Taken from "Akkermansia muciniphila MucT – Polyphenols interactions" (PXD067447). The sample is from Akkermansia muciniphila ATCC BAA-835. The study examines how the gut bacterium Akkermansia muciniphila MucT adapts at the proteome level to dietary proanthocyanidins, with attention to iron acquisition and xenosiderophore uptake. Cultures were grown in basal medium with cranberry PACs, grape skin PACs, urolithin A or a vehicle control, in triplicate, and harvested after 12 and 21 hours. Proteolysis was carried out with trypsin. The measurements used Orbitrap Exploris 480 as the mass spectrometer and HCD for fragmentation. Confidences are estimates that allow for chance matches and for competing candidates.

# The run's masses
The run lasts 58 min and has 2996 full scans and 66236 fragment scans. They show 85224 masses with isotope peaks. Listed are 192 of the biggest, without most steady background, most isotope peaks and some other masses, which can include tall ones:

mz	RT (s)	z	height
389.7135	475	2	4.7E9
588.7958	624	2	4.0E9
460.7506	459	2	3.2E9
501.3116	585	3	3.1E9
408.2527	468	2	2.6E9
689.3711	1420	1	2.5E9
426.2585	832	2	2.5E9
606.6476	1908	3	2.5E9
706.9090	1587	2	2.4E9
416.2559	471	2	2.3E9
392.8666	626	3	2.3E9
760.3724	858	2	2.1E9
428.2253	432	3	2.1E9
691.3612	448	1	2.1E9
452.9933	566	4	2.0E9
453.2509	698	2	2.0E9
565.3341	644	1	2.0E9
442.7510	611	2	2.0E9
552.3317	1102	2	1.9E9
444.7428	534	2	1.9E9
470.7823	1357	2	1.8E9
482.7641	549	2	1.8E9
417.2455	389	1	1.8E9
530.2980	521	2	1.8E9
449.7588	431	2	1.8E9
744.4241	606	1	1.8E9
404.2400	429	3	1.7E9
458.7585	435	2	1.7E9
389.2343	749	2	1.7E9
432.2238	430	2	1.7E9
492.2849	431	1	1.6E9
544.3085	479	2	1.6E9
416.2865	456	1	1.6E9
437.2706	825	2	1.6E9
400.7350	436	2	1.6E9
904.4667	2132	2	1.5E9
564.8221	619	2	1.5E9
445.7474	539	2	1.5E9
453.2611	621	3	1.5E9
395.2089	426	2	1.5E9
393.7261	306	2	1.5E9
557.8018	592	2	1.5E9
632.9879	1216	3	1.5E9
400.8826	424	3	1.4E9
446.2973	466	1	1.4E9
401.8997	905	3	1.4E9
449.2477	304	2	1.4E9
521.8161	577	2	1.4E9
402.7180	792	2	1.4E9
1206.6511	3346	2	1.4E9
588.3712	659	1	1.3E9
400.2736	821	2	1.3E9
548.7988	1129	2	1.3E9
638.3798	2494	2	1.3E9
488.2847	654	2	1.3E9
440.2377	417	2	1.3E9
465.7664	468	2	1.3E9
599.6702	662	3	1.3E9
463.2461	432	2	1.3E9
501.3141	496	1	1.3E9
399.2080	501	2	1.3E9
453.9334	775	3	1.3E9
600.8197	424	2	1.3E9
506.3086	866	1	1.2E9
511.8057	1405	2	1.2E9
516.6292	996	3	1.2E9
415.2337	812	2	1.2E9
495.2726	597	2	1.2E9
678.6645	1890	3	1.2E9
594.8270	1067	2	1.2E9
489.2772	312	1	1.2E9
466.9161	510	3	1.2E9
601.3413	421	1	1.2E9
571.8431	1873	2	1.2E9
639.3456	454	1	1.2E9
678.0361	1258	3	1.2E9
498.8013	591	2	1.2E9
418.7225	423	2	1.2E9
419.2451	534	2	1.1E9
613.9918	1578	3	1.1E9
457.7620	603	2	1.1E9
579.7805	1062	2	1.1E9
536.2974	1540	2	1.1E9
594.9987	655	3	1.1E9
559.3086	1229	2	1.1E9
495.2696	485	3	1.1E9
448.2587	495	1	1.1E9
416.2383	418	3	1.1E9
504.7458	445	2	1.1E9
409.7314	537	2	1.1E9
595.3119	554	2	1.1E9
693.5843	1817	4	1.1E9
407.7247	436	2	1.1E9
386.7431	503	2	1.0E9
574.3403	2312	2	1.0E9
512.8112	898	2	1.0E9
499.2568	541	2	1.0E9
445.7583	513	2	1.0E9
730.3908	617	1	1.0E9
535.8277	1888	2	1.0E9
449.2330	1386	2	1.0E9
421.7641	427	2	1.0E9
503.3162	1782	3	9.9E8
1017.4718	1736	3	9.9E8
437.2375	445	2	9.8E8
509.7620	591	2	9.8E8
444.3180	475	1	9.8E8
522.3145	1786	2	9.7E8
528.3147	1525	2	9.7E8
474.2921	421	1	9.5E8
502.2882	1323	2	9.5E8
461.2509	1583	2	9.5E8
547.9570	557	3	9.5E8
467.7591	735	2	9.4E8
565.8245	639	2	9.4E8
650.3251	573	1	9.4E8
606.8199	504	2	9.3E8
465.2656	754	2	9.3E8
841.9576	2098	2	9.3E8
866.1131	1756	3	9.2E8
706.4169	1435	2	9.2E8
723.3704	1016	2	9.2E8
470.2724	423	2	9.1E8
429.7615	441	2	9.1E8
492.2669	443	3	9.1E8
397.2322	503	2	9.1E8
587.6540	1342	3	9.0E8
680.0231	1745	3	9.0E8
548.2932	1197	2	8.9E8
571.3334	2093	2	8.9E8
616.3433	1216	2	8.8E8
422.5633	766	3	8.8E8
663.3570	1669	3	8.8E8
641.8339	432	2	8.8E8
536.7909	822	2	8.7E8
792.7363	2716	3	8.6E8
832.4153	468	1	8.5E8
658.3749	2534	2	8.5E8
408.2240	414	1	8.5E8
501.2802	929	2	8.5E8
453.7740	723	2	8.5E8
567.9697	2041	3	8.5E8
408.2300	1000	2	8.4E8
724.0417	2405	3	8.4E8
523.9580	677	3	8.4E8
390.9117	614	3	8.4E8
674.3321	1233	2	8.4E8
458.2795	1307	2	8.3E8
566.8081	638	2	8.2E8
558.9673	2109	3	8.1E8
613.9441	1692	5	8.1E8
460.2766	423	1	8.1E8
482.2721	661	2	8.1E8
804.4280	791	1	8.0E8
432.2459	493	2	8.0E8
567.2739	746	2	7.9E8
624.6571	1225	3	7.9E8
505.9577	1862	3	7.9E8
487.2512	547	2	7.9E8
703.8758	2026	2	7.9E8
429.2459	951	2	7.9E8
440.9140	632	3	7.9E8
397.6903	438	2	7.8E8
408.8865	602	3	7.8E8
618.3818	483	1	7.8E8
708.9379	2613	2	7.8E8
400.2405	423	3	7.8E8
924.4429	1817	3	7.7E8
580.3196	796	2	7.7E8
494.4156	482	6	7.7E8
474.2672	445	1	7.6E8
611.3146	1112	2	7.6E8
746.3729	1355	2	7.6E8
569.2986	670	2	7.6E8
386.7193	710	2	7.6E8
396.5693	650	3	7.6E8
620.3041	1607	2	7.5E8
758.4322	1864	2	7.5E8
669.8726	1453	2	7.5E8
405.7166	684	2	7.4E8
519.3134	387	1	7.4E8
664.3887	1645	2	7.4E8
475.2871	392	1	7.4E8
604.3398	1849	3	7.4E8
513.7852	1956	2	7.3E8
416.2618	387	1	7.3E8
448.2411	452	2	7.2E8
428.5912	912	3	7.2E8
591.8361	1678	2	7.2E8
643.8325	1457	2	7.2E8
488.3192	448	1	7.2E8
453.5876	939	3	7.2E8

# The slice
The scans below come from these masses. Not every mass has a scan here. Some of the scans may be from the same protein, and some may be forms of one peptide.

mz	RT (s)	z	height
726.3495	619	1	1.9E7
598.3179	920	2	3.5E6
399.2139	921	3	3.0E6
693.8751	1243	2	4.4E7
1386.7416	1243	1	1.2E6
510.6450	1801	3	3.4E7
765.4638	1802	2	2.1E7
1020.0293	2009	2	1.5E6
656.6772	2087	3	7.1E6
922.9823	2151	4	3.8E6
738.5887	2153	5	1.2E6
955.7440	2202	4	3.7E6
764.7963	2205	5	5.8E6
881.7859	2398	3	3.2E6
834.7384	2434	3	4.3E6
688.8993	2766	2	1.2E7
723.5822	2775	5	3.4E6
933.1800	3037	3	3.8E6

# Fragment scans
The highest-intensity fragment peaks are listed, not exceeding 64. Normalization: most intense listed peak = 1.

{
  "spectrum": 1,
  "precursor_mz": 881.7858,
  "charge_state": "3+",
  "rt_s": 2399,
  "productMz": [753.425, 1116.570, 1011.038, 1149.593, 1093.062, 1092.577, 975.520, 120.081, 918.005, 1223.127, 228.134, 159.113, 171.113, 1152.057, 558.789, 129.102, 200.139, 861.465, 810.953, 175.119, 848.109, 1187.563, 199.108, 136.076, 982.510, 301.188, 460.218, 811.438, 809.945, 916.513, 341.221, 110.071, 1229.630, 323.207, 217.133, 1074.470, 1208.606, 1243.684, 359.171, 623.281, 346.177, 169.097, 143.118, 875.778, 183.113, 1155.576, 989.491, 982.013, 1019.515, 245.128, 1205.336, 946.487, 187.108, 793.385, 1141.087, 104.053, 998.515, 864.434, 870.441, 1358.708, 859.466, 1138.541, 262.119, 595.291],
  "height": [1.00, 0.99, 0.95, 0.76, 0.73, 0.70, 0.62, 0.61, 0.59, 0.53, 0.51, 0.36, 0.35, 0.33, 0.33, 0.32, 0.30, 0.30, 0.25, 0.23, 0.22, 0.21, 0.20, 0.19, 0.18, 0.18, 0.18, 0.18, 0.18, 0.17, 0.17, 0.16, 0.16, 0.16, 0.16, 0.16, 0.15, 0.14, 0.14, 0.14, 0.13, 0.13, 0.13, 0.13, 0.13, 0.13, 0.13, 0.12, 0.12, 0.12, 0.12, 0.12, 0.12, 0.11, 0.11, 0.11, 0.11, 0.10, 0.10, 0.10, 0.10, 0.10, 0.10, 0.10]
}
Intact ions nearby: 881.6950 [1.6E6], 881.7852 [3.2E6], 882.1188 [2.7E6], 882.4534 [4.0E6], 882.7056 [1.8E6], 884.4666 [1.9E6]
ID: TPFNYADLTDYREGQITSLALVR
Conf.: 90%
Also possible: -
Assignments: y1+ = 175.12 | y13++ = 753.43 | y15++ = 861.47 | y16++ = 918.01 | y17++ = 975.52 | y18++ = 1011.04 | y19++ = 1092.58 | y20++ = 1149.59 | y21++ = 1223.13 | y22+++ = 848.11 | b2+ = 199.11 | b3+ = 346.18 | b4+ = 460.22 | b5+ = 623.28 | y20-NH3++ = 1141.09 | a2+ = 171.11 | a5+ = 595.29 | p-H2O+++ = 875.78 | int PF-CO = 217.13 | int PF = 245.13 | int FN = 262.12 | int PFN = 359.17 | imm. F = 120.08 | imm. Y = 136.08

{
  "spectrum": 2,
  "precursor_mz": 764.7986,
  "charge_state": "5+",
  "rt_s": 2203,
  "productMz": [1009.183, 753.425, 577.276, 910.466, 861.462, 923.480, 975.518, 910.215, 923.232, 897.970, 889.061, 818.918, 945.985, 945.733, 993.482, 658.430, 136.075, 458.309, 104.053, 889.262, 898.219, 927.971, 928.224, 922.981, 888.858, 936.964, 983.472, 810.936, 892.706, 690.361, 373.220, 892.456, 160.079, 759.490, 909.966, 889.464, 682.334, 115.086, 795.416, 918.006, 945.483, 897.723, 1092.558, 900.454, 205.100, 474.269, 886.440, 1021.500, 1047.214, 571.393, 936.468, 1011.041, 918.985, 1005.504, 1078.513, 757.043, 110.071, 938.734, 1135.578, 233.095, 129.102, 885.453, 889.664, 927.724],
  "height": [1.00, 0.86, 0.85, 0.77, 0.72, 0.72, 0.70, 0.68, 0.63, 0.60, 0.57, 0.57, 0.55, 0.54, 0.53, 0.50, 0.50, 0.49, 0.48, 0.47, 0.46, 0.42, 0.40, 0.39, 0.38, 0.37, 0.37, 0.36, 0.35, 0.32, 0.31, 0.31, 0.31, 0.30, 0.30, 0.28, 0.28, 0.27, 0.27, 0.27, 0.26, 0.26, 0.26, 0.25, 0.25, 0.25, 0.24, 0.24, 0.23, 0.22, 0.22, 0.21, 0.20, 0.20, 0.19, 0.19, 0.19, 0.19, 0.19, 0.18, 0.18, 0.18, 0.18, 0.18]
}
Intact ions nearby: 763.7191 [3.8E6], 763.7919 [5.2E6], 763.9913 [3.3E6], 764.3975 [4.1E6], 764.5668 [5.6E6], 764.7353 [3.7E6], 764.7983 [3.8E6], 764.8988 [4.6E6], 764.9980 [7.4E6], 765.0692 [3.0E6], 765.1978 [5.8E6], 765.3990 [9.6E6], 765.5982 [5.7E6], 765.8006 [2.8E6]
Against scan 1, this peptide measures about 1176.62 Da heavier. The peaks in common include scan 1's y13++, y15++, y16++, y17++, y18++ and y19++.
ID: MTAIQHIPERTPFNYADLTDYREGQITSLALVR
Conf.: 99%
Also possible: -
Assignments: y4+ = 458.31 | y5+ = 571.39 | y6+ = 658.43 | y13++ = 753.43 | y14++ = 810.94 | y15++ = 861.46 | y16++ = 918.01 | y17++ = 975.52 | y18++ = 1011.04 | y19++ = 1092.56 | y26+++ = 1009.18 | b2+ = 233.10 | b6+ = 682.33 | b7+ = 795.42 | b14++ = 818.92 | b15++ = 900.45 | b17++ = 993.48 | b25+++ = 983.47 | a2+ = 205.10 | imm. M = 104.05 | imm. H = 110.07 | imm. Y = 136.08

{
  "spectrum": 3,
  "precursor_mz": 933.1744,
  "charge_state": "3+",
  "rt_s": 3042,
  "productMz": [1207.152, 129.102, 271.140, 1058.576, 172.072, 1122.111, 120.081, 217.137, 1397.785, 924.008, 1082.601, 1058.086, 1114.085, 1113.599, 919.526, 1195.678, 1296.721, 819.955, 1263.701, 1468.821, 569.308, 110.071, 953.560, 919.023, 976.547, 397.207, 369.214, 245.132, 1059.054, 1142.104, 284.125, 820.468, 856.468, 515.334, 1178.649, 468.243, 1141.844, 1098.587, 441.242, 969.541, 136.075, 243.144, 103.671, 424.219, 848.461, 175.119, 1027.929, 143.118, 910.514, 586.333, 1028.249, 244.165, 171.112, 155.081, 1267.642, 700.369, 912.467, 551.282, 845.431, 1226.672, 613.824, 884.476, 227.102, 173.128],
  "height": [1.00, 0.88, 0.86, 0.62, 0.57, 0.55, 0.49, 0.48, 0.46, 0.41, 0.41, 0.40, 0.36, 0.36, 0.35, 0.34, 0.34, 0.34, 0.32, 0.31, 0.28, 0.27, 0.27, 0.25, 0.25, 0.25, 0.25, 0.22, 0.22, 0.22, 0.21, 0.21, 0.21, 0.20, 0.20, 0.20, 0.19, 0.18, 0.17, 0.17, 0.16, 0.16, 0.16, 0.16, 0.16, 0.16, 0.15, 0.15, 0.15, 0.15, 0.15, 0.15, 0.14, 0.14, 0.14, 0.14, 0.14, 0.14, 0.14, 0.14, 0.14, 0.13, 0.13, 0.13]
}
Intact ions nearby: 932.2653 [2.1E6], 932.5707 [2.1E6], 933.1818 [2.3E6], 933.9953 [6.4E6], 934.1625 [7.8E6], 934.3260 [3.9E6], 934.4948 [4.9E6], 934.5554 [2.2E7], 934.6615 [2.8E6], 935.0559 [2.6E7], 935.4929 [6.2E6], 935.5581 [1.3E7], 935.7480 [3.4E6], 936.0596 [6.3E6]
ID: GNVIGIQYDGLDVLLKELGVNPKGER via the M+1 peak
Conf.: 90%
Also possible: -
Assignments: y1+ = 175.12 | y5+ = 586.33 | y6+ = 700.37 | y8+ = 856.47 | y9+ = 969.54 | y10+ = 1098.59 | y11+ = 1226.67 | y17++ = 919.02 | y18++ = 976.55 | y19++ = 1058.09 | y20++ = 1122.11 | y21++ = 1178.65 | y22++ = 1207.15 | y23++ = 1263.70 | b2+ = 172.07 | b3+ = 271.14 | b5+ = 441.24 | y5-NH3+ = 569.31 | y17-NH3++ = 910.51 | y20-NH3++ = 1113.60 | b5-NH3+ = 424.22 | a3+ = 243.14 | imm. Y = 136.08 | y17++ isotope = 919.53

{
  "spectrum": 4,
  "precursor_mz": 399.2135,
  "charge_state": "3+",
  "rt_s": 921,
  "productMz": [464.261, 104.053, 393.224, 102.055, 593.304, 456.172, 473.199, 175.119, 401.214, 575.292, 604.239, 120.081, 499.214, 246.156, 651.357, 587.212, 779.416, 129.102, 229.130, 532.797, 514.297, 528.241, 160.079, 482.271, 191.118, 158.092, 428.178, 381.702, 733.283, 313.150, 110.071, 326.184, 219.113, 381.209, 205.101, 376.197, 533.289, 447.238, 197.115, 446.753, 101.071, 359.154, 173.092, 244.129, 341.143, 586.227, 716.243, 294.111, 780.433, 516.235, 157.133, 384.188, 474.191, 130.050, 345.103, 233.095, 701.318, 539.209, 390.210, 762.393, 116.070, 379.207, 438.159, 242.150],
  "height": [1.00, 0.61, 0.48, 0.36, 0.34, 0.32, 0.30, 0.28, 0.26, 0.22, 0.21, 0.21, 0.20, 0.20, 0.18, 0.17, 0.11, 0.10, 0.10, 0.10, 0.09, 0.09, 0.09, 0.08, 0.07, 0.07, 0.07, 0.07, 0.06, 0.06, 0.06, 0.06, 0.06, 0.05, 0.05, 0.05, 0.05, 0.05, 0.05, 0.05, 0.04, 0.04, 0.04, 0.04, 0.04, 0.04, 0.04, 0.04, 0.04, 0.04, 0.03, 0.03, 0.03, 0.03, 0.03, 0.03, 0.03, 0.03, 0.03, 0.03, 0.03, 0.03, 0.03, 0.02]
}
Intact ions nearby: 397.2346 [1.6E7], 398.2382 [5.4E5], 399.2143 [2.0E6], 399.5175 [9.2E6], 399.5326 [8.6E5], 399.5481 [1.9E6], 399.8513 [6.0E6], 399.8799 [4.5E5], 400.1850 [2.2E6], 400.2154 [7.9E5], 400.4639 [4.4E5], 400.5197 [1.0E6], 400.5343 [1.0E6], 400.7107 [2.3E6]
ID: MTAIQHIPER
Conf.: 99%
Also possible: -
Assignments: y1+ = 175.12 | y3+ = 401.21 | y4+ = 514.30 | y5+ = 651.36 | y5++ = 326.18 | y6+ = 779.42 | y6++ = 390.21 | y7++ = 446.75 | y8++ = 482.27 | y9++ = 532.80 | b2+ = 233.10 | y1-NH3+ = 158.09 | y3-NH3+ = 384.19 | y6-NH3+ = 762.39 | y6-H2O++ = 381.21 | y6-NH3++ = 381.70 | a2+ = 205.10 | int IQH = 379.21 | imm. Q = 101.07 | imm. E = 102.06 | imm. M = 104.05 | imm. H = 110.07
Looks chimeric with: KDDNMEAFAR (3+), giving b2+ = 244.13 | y2+ = 246.16 | b3+ = 359.15 | y3+ = 393.22 | y4+ = 464.26 | b4+ = 473.20 | y5+ = 593.30 | b5+ = 604.24 | b6+ = 733.28

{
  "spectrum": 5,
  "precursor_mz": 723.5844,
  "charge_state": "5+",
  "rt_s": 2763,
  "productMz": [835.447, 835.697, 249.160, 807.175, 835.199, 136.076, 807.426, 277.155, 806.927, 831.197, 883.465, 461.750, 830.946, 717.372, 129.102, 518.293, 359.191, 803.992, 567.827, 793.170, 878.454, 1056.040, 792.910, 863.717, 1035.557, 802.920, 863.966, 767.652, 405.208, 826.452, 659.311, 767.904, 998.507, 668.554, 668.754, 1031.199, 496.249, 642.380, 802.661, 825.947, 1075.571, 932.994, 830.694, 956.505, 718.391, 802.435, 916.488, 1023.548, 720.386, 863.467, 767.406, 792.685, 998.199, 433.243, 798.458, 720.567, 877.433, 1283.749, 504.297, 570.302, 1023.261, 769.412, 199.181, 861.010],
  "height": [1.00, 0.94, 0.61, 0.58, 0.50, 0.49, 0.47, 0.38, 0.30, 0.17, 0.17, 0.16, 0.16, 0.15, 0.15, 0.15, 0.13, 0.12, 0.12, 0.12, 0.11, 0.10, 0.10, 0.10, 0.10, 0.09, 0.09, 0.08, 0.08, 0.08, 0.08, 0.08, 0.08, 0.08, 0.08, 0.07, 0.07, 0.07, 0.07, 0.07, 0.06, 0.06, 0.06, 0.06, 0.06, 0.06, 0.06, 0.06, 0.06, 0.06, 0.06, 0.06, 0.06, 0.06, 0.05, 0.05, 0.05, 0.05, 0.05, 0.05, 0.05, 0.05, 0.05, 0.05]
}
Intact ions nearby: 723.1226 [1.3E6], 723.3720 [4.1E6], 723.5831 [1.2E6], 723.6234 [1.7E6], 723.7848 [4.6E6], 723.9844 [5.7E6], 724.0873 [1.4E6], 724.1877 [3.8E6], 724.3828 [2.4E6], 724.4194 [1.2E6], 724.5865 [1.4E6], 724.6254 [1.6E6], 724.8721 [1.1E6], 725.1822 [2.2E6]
ID: YLLGTSIARPCISKDMVDLAIREGADAIAHGATGK
Conf.: 90%
Also possible: -
Assignments: y5+ = 433.24 | y6+ = 570.30 | y16++ = 769.41 | y17++ = 825.95 | y18++ = 883.47 | y19++ = 932.99 | y20++ = 998.51 | y21++ = 1056.04 | y32+++ = 1075.57 | b2+ = 277.16 | y1-H2O+ = 129.10 | y4-NH3+ = 359.19 | b17-NH3++ = 916.49 | a2+ = 249.16 | imm. Y = 136.08 | y17++ isotope = 826.45

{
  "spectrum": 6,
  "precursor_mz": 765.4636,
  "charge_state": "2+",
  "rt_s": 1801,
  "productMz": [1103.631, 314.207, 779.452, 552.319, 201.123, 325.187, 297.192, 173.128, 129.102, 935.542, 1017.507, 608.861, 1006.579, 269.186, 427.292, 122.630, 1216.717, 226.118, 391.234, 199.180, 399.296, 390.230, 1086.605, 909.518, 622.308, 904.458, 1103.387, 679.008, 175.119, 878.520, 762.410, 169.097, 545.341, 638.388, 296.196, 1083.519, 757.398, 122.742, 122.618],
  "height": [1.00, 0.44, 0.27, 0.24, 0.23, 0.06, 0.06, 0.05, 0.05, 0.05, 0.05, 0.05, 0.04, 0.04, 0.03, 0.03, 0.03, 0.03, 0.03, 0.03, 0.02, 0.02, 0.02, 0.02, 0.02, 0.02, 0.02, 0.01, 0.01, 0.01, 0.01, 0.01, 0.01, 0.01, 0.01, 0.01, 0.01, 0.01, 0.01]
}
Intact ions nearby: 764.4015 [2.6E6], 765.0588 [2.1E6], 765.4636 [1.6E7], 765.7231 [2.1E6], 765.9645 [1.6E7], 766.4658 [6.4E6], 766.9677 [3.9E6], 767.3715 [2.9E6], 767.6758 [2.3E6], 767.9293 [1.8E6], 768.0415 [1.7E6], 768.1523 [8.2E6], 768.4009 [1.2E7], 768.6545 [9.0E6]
ID: SLLIPAGVPHSVIAR
Conf.: 99%
Also possible: -
Assignments: y1+ = 175.12 | y5+ = 545.34 | y7+ = 779.45 | y7++ = 390.23 | y8+ = 878.52 | y9+ = 935.54 | y10+ = 1006.58 | y11+ = 1103.63 | y11++ = 552.32 | y12+ = 1216.72 | y12++ = 608.86 | b2+ = 201.12 | b3+ = 314.21 | b4+ = 427.29 | y11-NH3+ = 1086.61 | b3-H2O+ = 296.20 | a2+ = 173.13 | a4+ = 399.30 | int PA = 169.10 | int PAG = 226.12 | int PAGV = 325.19

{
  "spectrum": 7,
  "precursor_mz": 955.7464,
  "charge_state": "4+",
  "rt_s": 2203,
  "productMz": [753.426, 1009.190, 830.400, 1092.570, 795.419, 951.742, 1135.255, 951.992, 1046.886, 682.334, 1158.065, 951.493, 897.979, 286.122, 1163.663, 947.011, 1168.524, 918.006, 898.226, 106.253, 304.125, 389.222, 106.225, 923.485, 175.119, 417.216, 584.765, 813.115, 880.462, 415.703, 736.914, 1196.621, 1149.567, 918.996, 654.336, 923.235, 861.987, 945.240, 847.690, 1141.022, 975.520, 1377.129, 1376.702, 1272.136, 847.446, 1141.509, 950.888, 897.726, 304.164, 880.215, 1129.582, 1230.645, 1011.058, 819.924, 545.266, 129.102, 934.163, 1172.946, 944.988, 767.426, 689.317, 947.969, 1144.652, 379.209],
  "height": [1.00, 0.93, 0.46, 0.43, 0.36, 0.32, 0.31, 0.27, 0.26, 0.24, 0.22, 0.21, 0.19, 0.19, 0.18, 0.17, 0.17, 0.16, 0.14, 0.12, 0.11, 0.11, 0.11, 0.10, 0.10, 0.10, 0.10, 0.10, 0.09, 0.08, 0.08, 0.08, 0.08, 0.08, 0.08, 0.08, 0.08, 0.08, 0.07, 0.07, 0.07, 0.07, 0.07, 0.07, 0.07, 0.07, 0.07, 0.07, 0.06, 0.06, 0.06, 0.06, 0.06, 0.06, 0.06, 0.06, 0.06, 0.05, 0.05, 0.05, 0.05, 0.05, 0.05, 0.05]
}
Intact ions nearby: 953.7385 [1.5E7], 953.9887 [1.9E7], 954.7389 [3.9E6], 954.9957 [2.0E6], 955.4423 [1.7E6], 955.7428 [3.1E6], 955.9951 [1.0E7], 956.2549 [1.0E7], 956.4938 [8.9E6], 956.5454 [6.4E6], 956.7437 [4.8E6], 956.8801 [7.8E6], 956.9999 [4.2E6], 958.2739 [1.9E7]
Same neutral mass as scan 2, in a different charge state and at about the same time. Shared peaks include scan 2's b6+, b7+, y13++, y16++, y17++, y19++ and y26+++.
ID: MTAIQHIPERTPFNYADLTDYREGQITSLALVR
Conf.: 90%
Also possible: -
Assignments: y1+ = 175.12 | y13++ = 753.43 | y16++ = 918.01 | y17++ = 975.52 | y19++ = 1092.57 | y26+++ = 1009.19 | y27+++ = 1046.89 | y29+++ = 1135.26 | y30+++ = 1172.95 | y31+++ = 1196.62 | y31++++ = 897.73 | b4+ = 417.22 | b6+ = 682.33 | b7+ = 795.42 | b20++ = 1158.07 | b3-H2O+ = 286.12 | a4+ = 389.22 | a6+ = 654.34 | a7+ = 767.43 | p-NH3++++ = 951.49 | int IQH = 379.21 | y31++++ isotope = 897.98 | y31++++ 2nd isotope = 898.23 | p-NH3++++ isotope = 951.74 | p-NH3++++ 2nd isotope = 951.99

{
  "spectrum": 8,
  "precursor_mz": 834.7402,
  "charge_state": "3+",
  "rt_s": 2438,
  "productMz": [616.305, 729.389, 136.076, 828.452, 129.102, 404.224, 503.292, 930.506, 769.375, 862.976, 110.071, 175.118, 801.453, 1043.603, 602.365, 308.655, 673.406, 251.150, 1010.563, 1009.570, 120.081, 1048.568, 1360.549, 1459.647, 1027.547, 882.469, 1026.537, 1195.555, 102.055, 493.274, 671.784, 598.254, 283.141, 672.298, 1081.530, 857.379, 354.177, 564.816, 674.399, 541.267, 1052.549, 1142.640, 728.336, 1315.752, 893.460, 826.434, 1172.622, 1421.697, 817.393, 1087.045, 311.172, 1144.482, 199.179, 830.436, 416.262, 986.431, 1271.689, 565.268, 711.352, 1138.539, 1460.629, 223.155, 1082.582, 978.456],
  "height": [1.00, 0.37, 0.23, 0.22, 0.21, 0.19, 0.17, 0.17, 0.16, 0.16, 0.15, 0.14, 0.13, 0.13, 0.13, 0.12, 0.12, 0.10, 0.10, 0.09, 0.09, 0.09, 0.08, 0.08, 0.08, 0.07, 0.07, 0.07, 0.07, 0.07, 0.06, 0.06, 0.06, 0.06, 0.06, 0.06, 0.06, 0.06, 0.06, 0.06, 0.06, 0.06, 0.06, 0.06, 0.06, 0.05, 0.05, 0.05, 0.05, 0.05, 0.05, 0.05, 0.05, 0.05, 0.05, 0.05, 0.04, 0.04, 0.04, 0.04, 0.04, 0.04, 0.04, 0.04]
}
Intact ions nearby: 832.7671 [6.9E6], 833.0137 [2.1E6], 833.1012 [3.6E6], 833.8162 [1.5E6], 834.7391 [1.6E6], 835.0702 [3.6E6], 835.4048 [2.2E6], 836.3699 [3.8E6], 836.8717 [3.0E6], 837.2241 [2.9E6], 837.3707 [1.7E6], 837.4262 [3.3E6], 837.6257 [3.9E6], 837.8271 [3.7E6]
ID: HLNAEYEEGTSEVIEQAVSQLR
Conf.: 99%
Also possible: -
Assignments: y1+ = 175.12 | y3+ = 416.26 | y4+ = 503.29 | y5+ = 602.37 | y6+ = 673.41 | y7+ = 801.45 | y8+ = 930.51 | y9+ = 1043.60 | y10+ = 1142.64 | y11+ = 1271.69 | b2+ = 251.15 | b5+ = 565.27 | b5++ = 283.14 | b6+ = 728.34 | b7+ = 857.38 | b8+ = 986.43 | b10+ = 1144.48 | b12+ = 1360.55 | b13+ = 1459.65 | b12-H2O++ = 671.78 | a2+ = 223.16 | imm. E = 102.06 | imm. H = 110.07 | imm. Y = 136.08

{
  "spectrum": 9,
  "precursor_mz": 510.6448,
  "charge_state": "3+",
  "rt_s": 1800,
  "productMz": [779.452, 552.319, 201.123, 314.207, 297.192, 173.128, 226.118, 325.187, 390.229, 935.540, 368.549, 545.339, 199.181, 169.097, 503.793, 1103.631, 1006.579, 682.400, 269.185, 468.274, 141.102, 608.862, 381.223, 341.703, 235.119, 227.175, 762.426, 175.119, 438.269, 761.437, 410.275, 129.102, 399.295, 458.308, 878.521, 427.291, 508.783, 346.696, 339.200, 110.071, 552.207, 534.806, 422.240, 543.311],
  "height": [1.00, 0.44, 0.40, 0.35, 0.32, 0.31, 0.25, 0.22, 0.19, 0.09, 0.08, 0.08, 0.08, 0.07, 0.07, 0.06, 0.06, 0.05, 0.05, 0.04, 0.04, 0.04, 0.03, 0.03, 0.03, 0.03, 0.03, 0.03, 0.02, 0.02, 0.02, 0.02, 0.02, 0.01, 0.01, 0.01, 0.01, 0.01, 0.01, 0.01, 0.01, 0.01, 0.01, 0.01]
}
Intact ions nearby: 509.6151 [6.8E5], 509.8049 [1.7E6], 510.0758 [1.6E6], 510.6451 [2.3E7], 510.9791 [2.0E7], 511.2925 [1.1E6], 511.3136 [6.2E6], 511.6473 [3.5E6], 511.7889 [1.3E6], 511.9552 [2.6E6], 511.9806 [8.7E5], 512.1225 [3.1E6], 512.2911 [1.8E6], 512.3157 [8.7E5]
Same neutral mass as scan 6, in a different charge state and at about the same time. Shared peaks include scan 6's y7+, y7++, y8+, y9+, y10+, y11+, y11++ and y12++.
ID: SLLIPAGVPHSVIAR
Conf.: 99%
Also possible: -
Assignments: y1+ = 175.12 | y4+ = 458.31 | y5+ = 545.34 | y6+ = 682.40 | y6++ = 341.70 | y7+ = 779.45 | y7++ = 390.23 | y8+ = 878.52 | y9+ = 935.54 | y9++ = 468.27 | y10+ = 1006.58 | y10++ = 503.79 | y11+ = 1103.63 | y11++ = 552.32 | y12++ = 608.86 | b2+ = 201.12 | b3+ = 314.21 | b4+ = 427.29 | y7-H2O+ = 761.44 | y7-NH3+ = 762.43 | y7-H2O++ = 381.22 | y11-H2O++ = 543.31 | a2+ = 173.13 | a4+ = 399.30 | int PA-CO = 141.10 | int PA = 169.10 | int LL-CO = 199.18 | int PAG = 226.12 | int LL = 227.18 | int PH = 235.12 | int PAGV = 325.19 | int IPAG = 339.20 | int PAGVP = 422.24 | imm. H = 110.07

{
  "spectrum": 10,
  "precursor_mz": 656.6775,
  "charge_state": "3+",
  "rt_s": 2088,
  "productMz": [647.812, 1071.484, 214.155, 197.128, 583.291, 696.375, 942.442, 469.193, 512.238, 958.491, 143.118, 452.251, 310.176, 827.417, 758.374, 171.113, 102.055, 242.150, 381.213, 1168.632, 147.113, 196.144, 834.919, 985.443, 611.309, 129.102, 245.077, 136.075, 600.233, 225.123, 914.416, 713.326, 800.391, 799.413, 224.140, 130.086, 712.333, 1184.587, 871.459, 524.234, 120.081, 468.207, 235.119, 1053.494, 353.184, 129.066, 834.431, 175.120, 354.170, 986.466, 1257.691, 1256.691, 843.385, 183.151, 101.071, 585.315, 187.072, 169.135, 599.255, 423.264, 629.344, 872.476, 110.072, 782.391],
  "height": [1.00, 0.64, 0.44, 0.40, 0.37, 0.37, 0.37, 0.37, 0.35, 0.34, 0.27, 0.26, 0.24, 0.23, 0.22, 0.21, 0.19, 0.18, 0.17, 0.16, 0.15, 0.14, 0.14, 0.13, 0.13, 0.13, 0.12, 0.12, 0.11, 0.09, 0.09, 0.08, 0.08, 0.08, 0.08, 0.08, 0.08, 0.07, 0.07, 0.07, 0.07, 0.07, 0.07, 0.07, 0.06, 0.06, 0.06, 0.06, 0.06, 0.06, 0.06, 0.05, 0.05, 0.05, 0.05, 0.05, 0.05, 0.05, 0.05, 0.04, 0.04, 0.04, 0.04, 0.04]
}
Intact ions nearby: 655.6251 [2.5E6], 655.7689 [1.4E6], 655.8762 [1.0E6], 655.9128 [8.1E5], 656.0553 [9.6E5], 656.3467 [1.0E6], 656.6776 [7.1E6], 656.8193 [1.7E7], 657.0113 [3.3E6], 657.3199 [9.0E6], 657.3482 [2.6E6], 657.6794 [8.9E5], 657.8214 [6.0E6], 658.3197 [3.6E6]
ID: AVASANATNPISIFVPCHR
Conf.: 99%
Also possible: -
Assignments: y1+ = 175.12 | y4+ = 512.24 | y5+ = 611.31 | y6+ = 758.37 | y7+ = 871.46 | y8+ = 958.49 | y10+ = 1168.63 | b2+ = 171.11 | b3+ = 242.15 | b9+ = 800.39 | b3-H2O+ = 224.14 | a2+ = 143.12 | a3+ = 214.16 | imm. H = 110.07 | imm. F = 120.08
Looks chimeric with: QIEDMLMAAYK (2+), giving y1+ = 147.11 | y2+ = 310.18 | y3+ = 381.21 | y4+ = 452.25 | y5+ = 583.29 | y6+ = 696.38 | y7+ = 827.42 | y8+ = 942.44 | y9+ = 1071.48

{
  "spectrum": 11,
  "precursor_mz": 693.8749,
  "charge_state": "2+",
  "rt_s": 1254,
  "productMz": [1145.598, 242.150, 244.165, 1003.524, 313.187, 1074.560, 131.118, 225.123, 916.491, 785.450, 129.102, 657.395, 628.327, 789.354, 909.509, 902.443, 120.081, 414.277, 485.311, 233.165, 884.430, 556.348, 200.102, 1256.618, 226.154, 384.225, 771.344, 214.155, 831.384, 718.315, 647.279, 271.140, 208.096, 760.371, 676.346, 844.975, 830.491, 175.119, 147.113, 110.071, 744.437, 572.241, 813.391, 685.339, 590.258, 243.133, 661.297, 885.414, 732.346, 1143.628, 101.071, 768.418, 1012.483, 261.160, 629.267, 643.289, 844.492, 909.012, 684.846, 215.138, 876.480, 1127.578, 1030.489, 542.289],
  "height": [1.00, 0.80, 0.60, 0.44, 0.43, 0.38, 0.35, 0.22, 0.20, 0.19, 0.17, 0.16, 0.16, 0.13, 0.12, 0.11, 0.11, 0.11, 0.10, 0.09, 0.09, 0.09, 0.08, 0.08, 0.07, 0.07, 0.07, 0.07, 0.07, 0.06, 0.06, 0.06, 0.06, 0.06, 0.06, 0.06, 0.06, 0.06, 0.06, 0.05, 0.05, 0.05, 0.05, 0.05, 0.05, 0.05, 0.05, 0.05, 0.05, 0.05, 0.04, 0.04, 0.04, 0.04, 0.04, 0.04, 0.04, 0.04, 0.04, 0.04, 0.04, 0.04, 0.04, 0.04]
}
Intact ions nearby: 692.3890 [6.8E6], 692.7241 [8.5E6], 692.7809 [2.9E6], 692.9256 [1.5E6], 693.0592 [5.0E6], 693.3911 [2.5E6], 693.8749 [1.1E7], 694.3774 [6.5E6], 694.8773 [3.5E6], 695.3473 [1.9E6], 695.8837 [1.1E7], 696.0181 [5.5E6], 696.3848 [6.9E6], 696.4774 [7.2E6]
ID: IQAASMQTAAGIPK
Conf.: 99%
Also possible: -
Assignments: y1+ = 147.11 | y2+ = 244.17 | y5+ = 485.31 | y6+ = 556.35 | y7+ = 657.40 | y8+ = 785.45 | y9+ = 916.49 | y10+ = 1003.52 | y11+ = 1074.56 | y12+ = 1145.60 | b2+ = 242.15 | b3+ = 313.19 | b4+ = 384.23 | b9+ = 902.44 | b11+ = 1030.49 | y1-H2O+ = 129.10 | y2-H2O+ = 226.15 | y8-NH3+ = 768.42 | y12-H2O+ = 1127.58 | y13-H2O++ = 628.33 | b2-NH3+ = 225.12 | b8-H2O+ = 813.39 | b9-H2O+ = 884.43 | b9-NH3+ = 885.41 | b11-H2O+ = 1012.48 | a2+ = 214.16 | int QA = 200.10 | int QAA = 271.14 | imm. Q = 101.07

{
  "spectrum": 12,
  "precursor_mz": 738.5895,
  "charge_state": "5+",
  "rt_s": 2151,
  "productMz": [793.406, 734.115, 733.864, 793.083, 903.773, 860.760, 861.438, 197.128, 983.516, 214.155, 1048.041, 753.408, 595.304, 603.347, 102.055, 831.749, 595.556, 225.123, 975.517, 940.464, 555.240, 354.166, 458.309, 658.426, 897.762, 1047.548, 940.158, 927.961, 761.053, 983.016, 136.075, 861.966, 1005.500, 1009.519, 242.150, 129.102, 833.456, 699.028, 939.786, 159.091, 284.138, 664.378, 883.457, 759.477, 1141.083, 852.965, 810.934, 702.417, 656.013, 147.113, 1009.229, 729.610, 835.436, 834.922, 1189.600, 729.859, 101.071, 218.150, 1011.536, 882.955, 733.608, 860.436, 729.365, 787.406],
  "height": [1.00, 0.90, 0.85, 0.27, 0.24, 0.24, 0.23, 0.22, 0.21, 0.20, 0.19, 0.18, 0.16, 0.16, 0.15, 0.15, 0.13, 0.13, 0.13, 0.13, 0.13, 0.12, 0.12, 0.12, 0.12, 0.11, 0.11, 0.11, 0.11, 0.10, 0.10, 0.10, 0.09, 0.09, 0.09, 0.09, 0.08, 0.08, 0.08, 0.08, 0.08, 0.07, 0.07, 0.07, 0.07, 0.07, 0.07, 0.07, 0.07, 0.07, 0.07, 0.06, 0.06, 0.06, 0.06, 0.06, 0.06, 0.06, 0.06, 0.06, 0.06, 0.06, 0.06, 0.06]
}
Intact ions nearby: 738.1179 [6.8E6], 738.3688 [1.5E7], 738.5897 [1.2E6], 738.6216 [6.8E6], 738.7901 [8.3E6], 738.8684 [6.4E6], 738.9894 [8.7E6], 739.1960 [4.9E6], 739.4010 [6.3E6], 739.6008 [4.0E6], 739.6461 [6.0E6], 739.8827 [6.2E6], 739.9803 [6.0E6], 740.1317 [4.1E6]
Compared with scan 2, this peptide measures about 131.05 Da lighter. Shared peaks include scan 2's y4+, y6+, y14++ and y17++. Moved by the same mass, divided by the ion's charge: scan 2's b7+ to 664.38 (b6+ here), b14++ to 753.41 (b13++ here), b15++ to 834.92 (b14++ here), b17++ to 927.96 (b16++ here), b25+++ to 939.79 (b24+++ here).
ID: TAIQHIPERTPFNYADLTDYREGQITSLALVR
Conf.: 90%
Also possible: -
Assignments: y4+ = 458.31 | y6+ = 658.43 | y7+ = 759.48 | y14++ = 810.93 | y17++ = 975.52 | b6+ = 664.38 | b13++ = 753.41 | b14++ = 834.92 | b16++ = 927.96 | b24+++ = 939.79 | y15-NH3++ = 852.97 | y20-NH3++ = 1141.08 | b15-H2O++ = 861.44 | imm. Q = 101.07 | imm. E = 102.06 | imm. Y = 136.08
Looks chimeric with: QLESDPWESINDRFKVGDMVTGQVAK (4+), giving y1+ = 147.11 | y2+ = 218.15 | b2+ = 242.15 | y6+ = 603.35 | y7+ = 702.42 | y8+ = 833.46 | y10+ = 1005.50

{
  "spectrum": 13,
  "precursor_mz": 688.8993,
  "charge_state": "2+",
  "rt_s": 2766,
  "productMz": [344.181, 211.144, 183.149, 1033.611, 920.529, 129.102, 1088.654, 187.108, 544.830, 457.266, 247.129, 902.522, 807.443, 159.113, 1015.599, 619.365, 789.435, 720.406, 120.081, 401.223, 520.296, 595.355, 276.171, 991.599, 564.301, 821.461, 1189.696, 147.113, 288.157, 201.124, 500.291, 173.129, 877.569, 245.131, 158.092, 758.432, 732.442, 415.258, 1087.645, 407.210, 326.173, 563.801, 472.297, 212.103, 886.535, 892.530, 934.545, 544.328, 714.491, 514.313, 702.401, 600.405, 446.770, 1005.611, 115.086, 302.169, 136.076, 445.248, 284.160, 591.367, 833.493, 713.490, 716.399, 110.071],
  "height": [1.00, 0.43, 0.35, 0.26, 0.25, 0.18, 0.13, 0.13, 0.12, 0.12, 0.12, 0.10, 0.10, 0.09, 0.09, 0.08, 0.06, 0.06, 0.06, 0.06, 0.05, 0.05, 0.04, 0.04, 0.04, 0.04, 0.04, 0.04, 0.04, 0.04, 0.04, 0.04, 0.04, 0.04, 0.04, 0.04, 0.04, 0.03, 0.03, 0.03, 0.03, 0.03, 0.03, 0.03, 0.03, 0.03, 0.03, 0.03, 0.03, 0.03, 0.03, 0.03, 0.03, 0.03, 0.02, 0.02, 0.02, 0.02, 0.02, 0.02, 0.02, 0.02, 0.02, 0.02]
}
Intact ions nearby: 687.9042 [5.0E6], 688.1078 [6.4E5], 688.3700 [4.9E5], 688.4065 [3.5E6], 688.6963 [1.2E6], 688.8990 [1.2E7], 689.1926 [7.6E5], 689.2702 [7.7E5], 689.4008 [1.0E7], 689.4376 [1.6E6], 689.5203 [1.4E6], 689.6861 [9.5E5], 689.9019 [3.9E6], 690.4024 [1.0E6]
ID: FKMLVTSILPLD
Conf.: 99%
Also possible: -
Assignments: y2+ = 247.13 | y3+ = 344.18 | y4+ = 457.27 | y7+ = 758.43 | b2+ = 276.17 | b3+ = 407.21 | b4+ = 520.30 | b5+ = 619.37 | b6+ = 720.41 | b7+ = 807.44 | b8+ = 920.53 | b9+ = 1033.61 | y3-H2O+ = 326.17 | b6-H2O+ = 702.40 | b7-H2O+ = 789.44 | b8-H2O+ = 902.52 | b9-H2O+ = 1015.60 | a5+ = 591.37 | a8+ = 892.53 | a9+ = 1005.61 | int VT-CO = 173.13 | int LP-CO = 183.15 | int VT = 201.12 | int LP = 211.14 | int ML = 245.13 | int TSI-H2O = 284.16 | int TSI = 302.17 | int TSIL = 415.26 | int MLVT = 445.25 | int KMLV = 472.30 | imm. F = 120.08
Looks chimeric with: SVTPNYLLNLLK (2+), giving y1+ = 147.11 | b2+ = 187.11 | b3+ = 288.16 | y5+ = 600.41 | y6+ = 713.49 | y9+ = 1087.65

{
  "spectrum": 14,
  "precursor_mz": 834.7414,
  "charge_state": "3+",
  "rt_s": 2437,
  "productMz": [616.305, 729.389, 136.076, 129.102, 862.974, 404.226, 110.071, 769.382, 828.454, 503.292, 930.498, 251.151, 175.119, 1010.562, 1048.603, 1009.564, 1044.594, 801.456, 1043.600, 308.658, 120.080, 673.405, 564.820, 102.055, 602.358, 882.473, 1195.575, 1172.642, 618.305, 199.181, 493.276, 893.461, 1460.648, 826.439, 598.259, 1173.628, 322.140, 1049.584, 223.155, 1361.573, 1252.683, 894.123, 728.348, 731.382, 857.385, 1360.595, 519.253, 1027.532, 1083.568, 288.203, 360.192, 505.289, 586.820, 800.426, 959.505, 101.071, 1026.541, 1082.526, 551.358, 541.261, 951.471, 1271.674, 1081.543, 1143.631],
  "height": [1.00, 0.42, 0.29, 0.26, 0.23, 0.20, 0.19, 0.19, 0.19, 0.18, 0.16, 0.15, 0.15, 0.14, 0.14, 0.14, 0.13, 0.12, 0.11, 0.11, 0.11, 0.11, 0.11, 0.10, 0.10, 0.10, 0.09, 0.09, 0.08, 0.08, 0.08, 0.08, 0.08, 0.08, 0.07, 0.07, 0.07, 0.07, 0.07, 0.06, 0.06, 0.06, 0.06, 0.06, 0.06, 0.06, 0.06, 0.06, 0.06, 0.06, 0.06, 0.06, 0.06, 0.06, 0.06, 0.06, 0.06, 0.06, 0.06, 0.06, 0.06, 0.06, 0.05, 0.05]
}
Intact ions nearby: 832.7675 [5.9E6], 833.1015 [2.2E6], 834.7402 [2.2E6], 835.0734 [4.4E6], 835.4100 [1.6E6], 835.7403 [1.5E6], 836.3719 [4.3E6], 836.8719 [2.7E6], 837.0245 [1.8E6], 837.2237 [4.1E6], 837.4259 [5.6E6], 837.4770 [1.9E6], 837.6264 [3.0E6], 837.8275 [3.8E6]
Same precursor as scan 8 and at about the same time. Shared peaks include that scan's y1+, y4+, y5+, y6+, y7+, y8+, y9+ and y11+.
ID: HLNAEYEEGTSEVIEQAVSQLR
Conf.: 99%
Also possible: -
Assignments: y1+ = 175.12 | y2+ = 288.20 | y4+ = 503.29 | y5+ = 602.36 | y6+ = 673.41 | y7+ = 801.46 | y8+ = 930.50 | y9+ = 1043.60 | y11+ = 1271.67 | b2+ = 251.15 | b6+ = 728.35 | b7+ = 857.39 | y9-NH3+ = 1026.54 | a2+ = 223.16 | imm. Q = 101.07 | imm. E = 102.06 | imm. H = 110.07 | imm. Y = 136.08 | y9+ isotope = 1044.59

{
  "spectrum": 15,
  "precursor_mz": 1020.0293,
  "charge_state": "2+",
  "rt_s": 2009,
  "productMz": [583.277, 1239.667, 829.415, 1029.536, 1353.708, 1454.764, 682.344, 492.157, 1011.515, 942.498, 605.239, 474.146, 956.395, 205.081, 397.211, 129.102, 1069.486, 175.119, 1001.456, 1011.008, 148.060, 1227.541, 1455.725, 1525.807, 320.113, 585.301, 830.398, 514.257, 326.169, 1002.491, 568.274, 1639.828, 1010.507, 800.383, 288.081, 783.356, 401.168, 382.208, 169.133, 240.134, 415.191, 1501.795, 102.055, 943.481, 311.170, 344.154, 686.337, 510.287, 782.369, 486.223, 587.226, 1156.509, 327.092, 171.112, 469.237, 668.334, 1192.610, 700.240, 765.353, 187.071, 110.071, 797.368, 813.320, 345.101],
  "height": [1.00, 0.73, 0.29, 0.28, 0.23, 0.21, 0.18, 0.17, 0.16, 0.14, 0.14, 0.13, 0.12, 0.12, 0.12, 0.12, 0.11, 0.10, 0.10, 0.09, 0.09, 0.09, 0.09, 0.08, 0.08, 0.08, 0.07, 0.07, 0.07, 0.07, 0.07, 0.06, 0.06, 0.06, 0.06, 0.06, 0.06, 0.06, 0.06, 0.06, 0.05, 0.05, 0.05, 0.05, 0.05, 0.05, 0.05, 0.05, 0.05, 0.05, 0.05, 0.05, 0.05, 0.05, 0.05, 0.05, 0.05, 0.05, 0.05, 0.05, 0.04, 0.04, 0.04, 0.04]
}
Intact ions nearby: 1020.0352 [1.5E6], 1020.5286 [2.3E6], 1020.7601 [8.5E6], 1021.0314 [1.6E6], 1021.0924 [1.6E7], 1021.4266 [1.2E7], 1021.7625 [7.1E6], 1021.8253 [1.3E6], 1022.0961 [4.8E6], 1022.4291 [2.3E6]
Against scan 10, this peptide measures about 71.03 Da heavier. The peaks in common include scan 10's b2+, b9+ and y1+. Moved by the same mass: that scan's y4+ to 583.28, y5+ to 682.34, y6+ to 829.42, y7+ to 942.50, y8+ to 1029.54.
ID: AVASANATNPISIFVPC[+71.0371]HR
Conf.: 70%
Also possible: -
Assignments: y1+ = 175.12 | y3+ = 486.22 | y4+ = 583.28 | y5+ = 682.34 | y6+ = 829.42 | y7+ = 942.50 | y8+ = 1029.54 | y10+ = 1239.67 | y11+ = 1353.71 | y12+ = 1454.76 | y13+ = 1525.81 | y14+ = 1639.83 | b2+ = 171.11 | b6+ = 514.26 | b7+ = 585.30 | b8+ = 686.34 | b9+ = 800.38 | b11+ = 1010.51 | b4-H2O+ = 311.17 | b5-H2O+ = 382.21 | b7-NH3+ = 568.27 | b8-H2O+ = 668.33 | b9-H2O+ = 782.37 | b9-NH3+ = 783.36 | b13-H2O+ = 1192.61 | p-H2O++ = 1011.01 | p-NH3++ = 1011.52 | int ASAN = 344.15 | imm. H = 110.07

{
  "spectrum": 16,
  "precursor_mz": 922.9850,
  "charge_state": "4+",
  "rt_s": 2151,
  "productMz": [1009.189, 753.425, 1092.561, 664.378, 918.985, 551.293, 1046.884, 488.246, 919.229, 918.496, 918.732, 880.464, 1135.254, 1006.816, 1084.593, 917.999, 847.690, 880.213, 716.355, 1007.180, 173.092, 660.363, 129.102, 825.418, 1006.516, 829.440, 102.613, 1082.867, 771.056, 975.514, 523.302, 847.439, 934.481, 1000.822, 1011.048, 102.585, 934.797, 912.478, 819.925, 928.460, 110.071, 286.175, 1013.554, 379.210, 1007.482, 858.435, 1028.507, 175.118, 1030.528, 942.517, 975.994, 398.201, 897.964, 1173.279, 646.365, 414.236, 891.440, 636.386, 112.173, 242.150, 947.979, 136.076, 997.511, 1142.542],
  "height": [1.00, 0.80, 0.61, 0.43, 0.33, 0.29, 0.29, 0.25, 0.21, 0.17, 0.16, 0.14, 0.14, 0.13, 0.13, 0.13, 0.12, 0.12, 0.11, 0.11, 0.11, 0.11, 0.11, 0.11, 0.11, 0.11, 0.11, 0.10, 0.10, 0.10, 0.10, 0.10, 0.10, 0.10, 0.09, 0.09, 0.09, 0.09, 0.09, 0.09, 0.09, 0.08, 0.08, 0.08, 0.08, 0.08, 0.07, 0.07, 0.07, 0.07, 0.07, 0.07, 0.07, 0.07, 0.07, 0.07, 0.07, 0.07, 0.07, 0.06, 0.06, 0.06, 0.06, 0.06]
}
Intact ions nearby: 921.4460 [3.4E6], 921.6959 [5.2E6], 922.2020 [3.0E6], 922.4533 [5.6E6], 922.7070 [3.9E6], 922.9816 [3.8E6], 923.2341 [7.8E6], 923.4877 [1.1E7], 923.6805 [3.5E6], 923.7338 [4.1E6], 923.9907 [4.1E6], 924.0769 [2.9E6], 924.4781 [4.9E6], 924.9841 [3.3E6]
Compared with scan 7, the neutral mass is about 131.05 Da lighter. Shared peaks include scan 7's y1+, y13++, y16++, y17++, y26+++, y27+++ and y29+++. Moved by the same mass, divided by the ion's charge: scan 7's b4+ to 286.18 (b3+ here), b6+ to 551.29 (b5+ here), b7+ to 664.38 (b6+ here), b20++ to 1092.56 (b19++ here).
ID: TAIQHIPERTPFNYADLTDYREGQITSLALVR
Conf.: 90%
Also possible: -
Assignments: y1+ = 175.12 | y13++ = 753.43 | y16++ = 918.00 | y17++ = 975.51 | y18++ = 1011.05 | y26+++ = 1009.19 | y27+++ = 1046.88 | y29+++ = 1135.25 | b2+ = 173.09 | b3+ = 286.18 | b4+ = 414.24 | b5+ = 551.29 | b6+ = 664.38 | b19++ = 1092.56 | b6-H2O+ = 646.37 | b17-NH3++ = 975.99 | a5+ = 523.30 | a6+ = 636.39 | p-H2O++++ = 918.50 | p-NH3++++ = 918.73 | int IQ = 242.15 | int IQH = 379.21 | imm. H = 110.07 | imm. Y = 136.08 | p-NH3++++ isotope = 918.99 | p-NH3++++ 2nd isotope = 919.23

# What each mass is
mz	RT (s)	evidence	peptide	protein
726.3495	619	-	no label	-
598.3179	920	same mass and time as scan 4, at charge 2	MTAIQHIPER	Cupin 2 conserved barrel domain protein (B2UQL1)
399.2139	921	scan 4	MTAIQHIPER	Cupin 2 conserved barrel domain protein (B2UQL1)
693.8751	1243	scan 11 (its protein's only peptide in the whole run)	IQAASMQTAAGIPK	Insulinase family protein (A0AAP8T9T0) (rests on one peptide)
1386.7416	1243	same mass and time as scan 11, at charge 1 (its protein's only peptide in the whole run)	IQAASMQTAAGIPK	Insulinase family protein (A0AAP8T9T0) (rests on one peptide)
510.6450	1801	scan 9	SLLIPAGVPHSVIAR	Cupin 2 conserved barrel domain protein (B2UQL1)
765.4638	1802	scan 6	SLLIPAGVPHSVIAR	Cupin 2 conserved barrel domain protein (B2UQL1)
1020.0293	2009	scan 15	AVASANATNPISIFVPC[+71.0371]HR (uncertain)	Methylated-DNA--protein-cysteine methyltransferase (B2ULK1), if the peptide is right
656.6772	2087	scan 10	AVASANATNPISIFVPCHR	Methylated-DNA--protein-cysteine methyltransferase (B2ULK1)
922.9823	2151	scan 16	TAIQHIPERTPFNYADLTDYREGQITSLALVR	Cupin 2 conserved barrel domain protein (B2UQL1)
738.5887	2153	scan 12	TAIQHIPERTPFNYADLTDYREGQITSLALVR	Cupin 2 conserved barrel domain protein (B2UQL1)
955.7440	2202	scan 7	MTAIQHIPERTPFNYADLTDYREGQITSLALVR	Cupin 2 conserved barrel domain protein (B2UQL1)
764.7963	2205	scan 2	MTAIQHIPERTPFNYADLTDYREGQITSLALVR	Cupin 2 conserved barrel domain protein (B2UQL1)
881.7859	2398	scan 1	TPFNYADLTDYREGQITSLALVR	Cupin 2 conserved barrel domain protein (B2UQL1)
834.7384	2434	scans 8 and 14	HLNAEYEEGTSEVIEQAVSQLR	Methylated-DNA--protein-cysteine methyltransferase (B2ULK1)
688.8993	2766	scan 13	FKMLVTSILPLD	Cupin 2 conserved barrel domain protein (B2UQL1)
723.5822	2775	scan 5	YLLGTSIARPCISKDMVDLAIREGADAIAHGATGK	argG
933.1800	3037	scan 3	GNVIGIQYDGLDVLLKELGVNPKGER via the M+1 peak	argG

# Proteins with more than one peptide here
- Scans 1, 2, 4, 6, 7, 9, 12, 13 and 16: 6 peptides of Cupin 2 conserved barrel domain protein (Amuc_0914, B2UQL1). These scans cover residues 1-33, 84-98 and 101-112 of its 112 residues.
- Scans 3 and 5: 2 peptides of Argininosuccinate synthase (argG, B2UP27). These scans cover residues 84-118 and 231-256 of its 430 residues.
- Scans 8, 10 and 14: 2 peptides of Methylated-DNA--protein-cysteine methyltransferase (Amuc_1567, B2ULK1). These scans cover residues 46-67 and 122-140 of its 175 residues. Scan 15 may belong here too.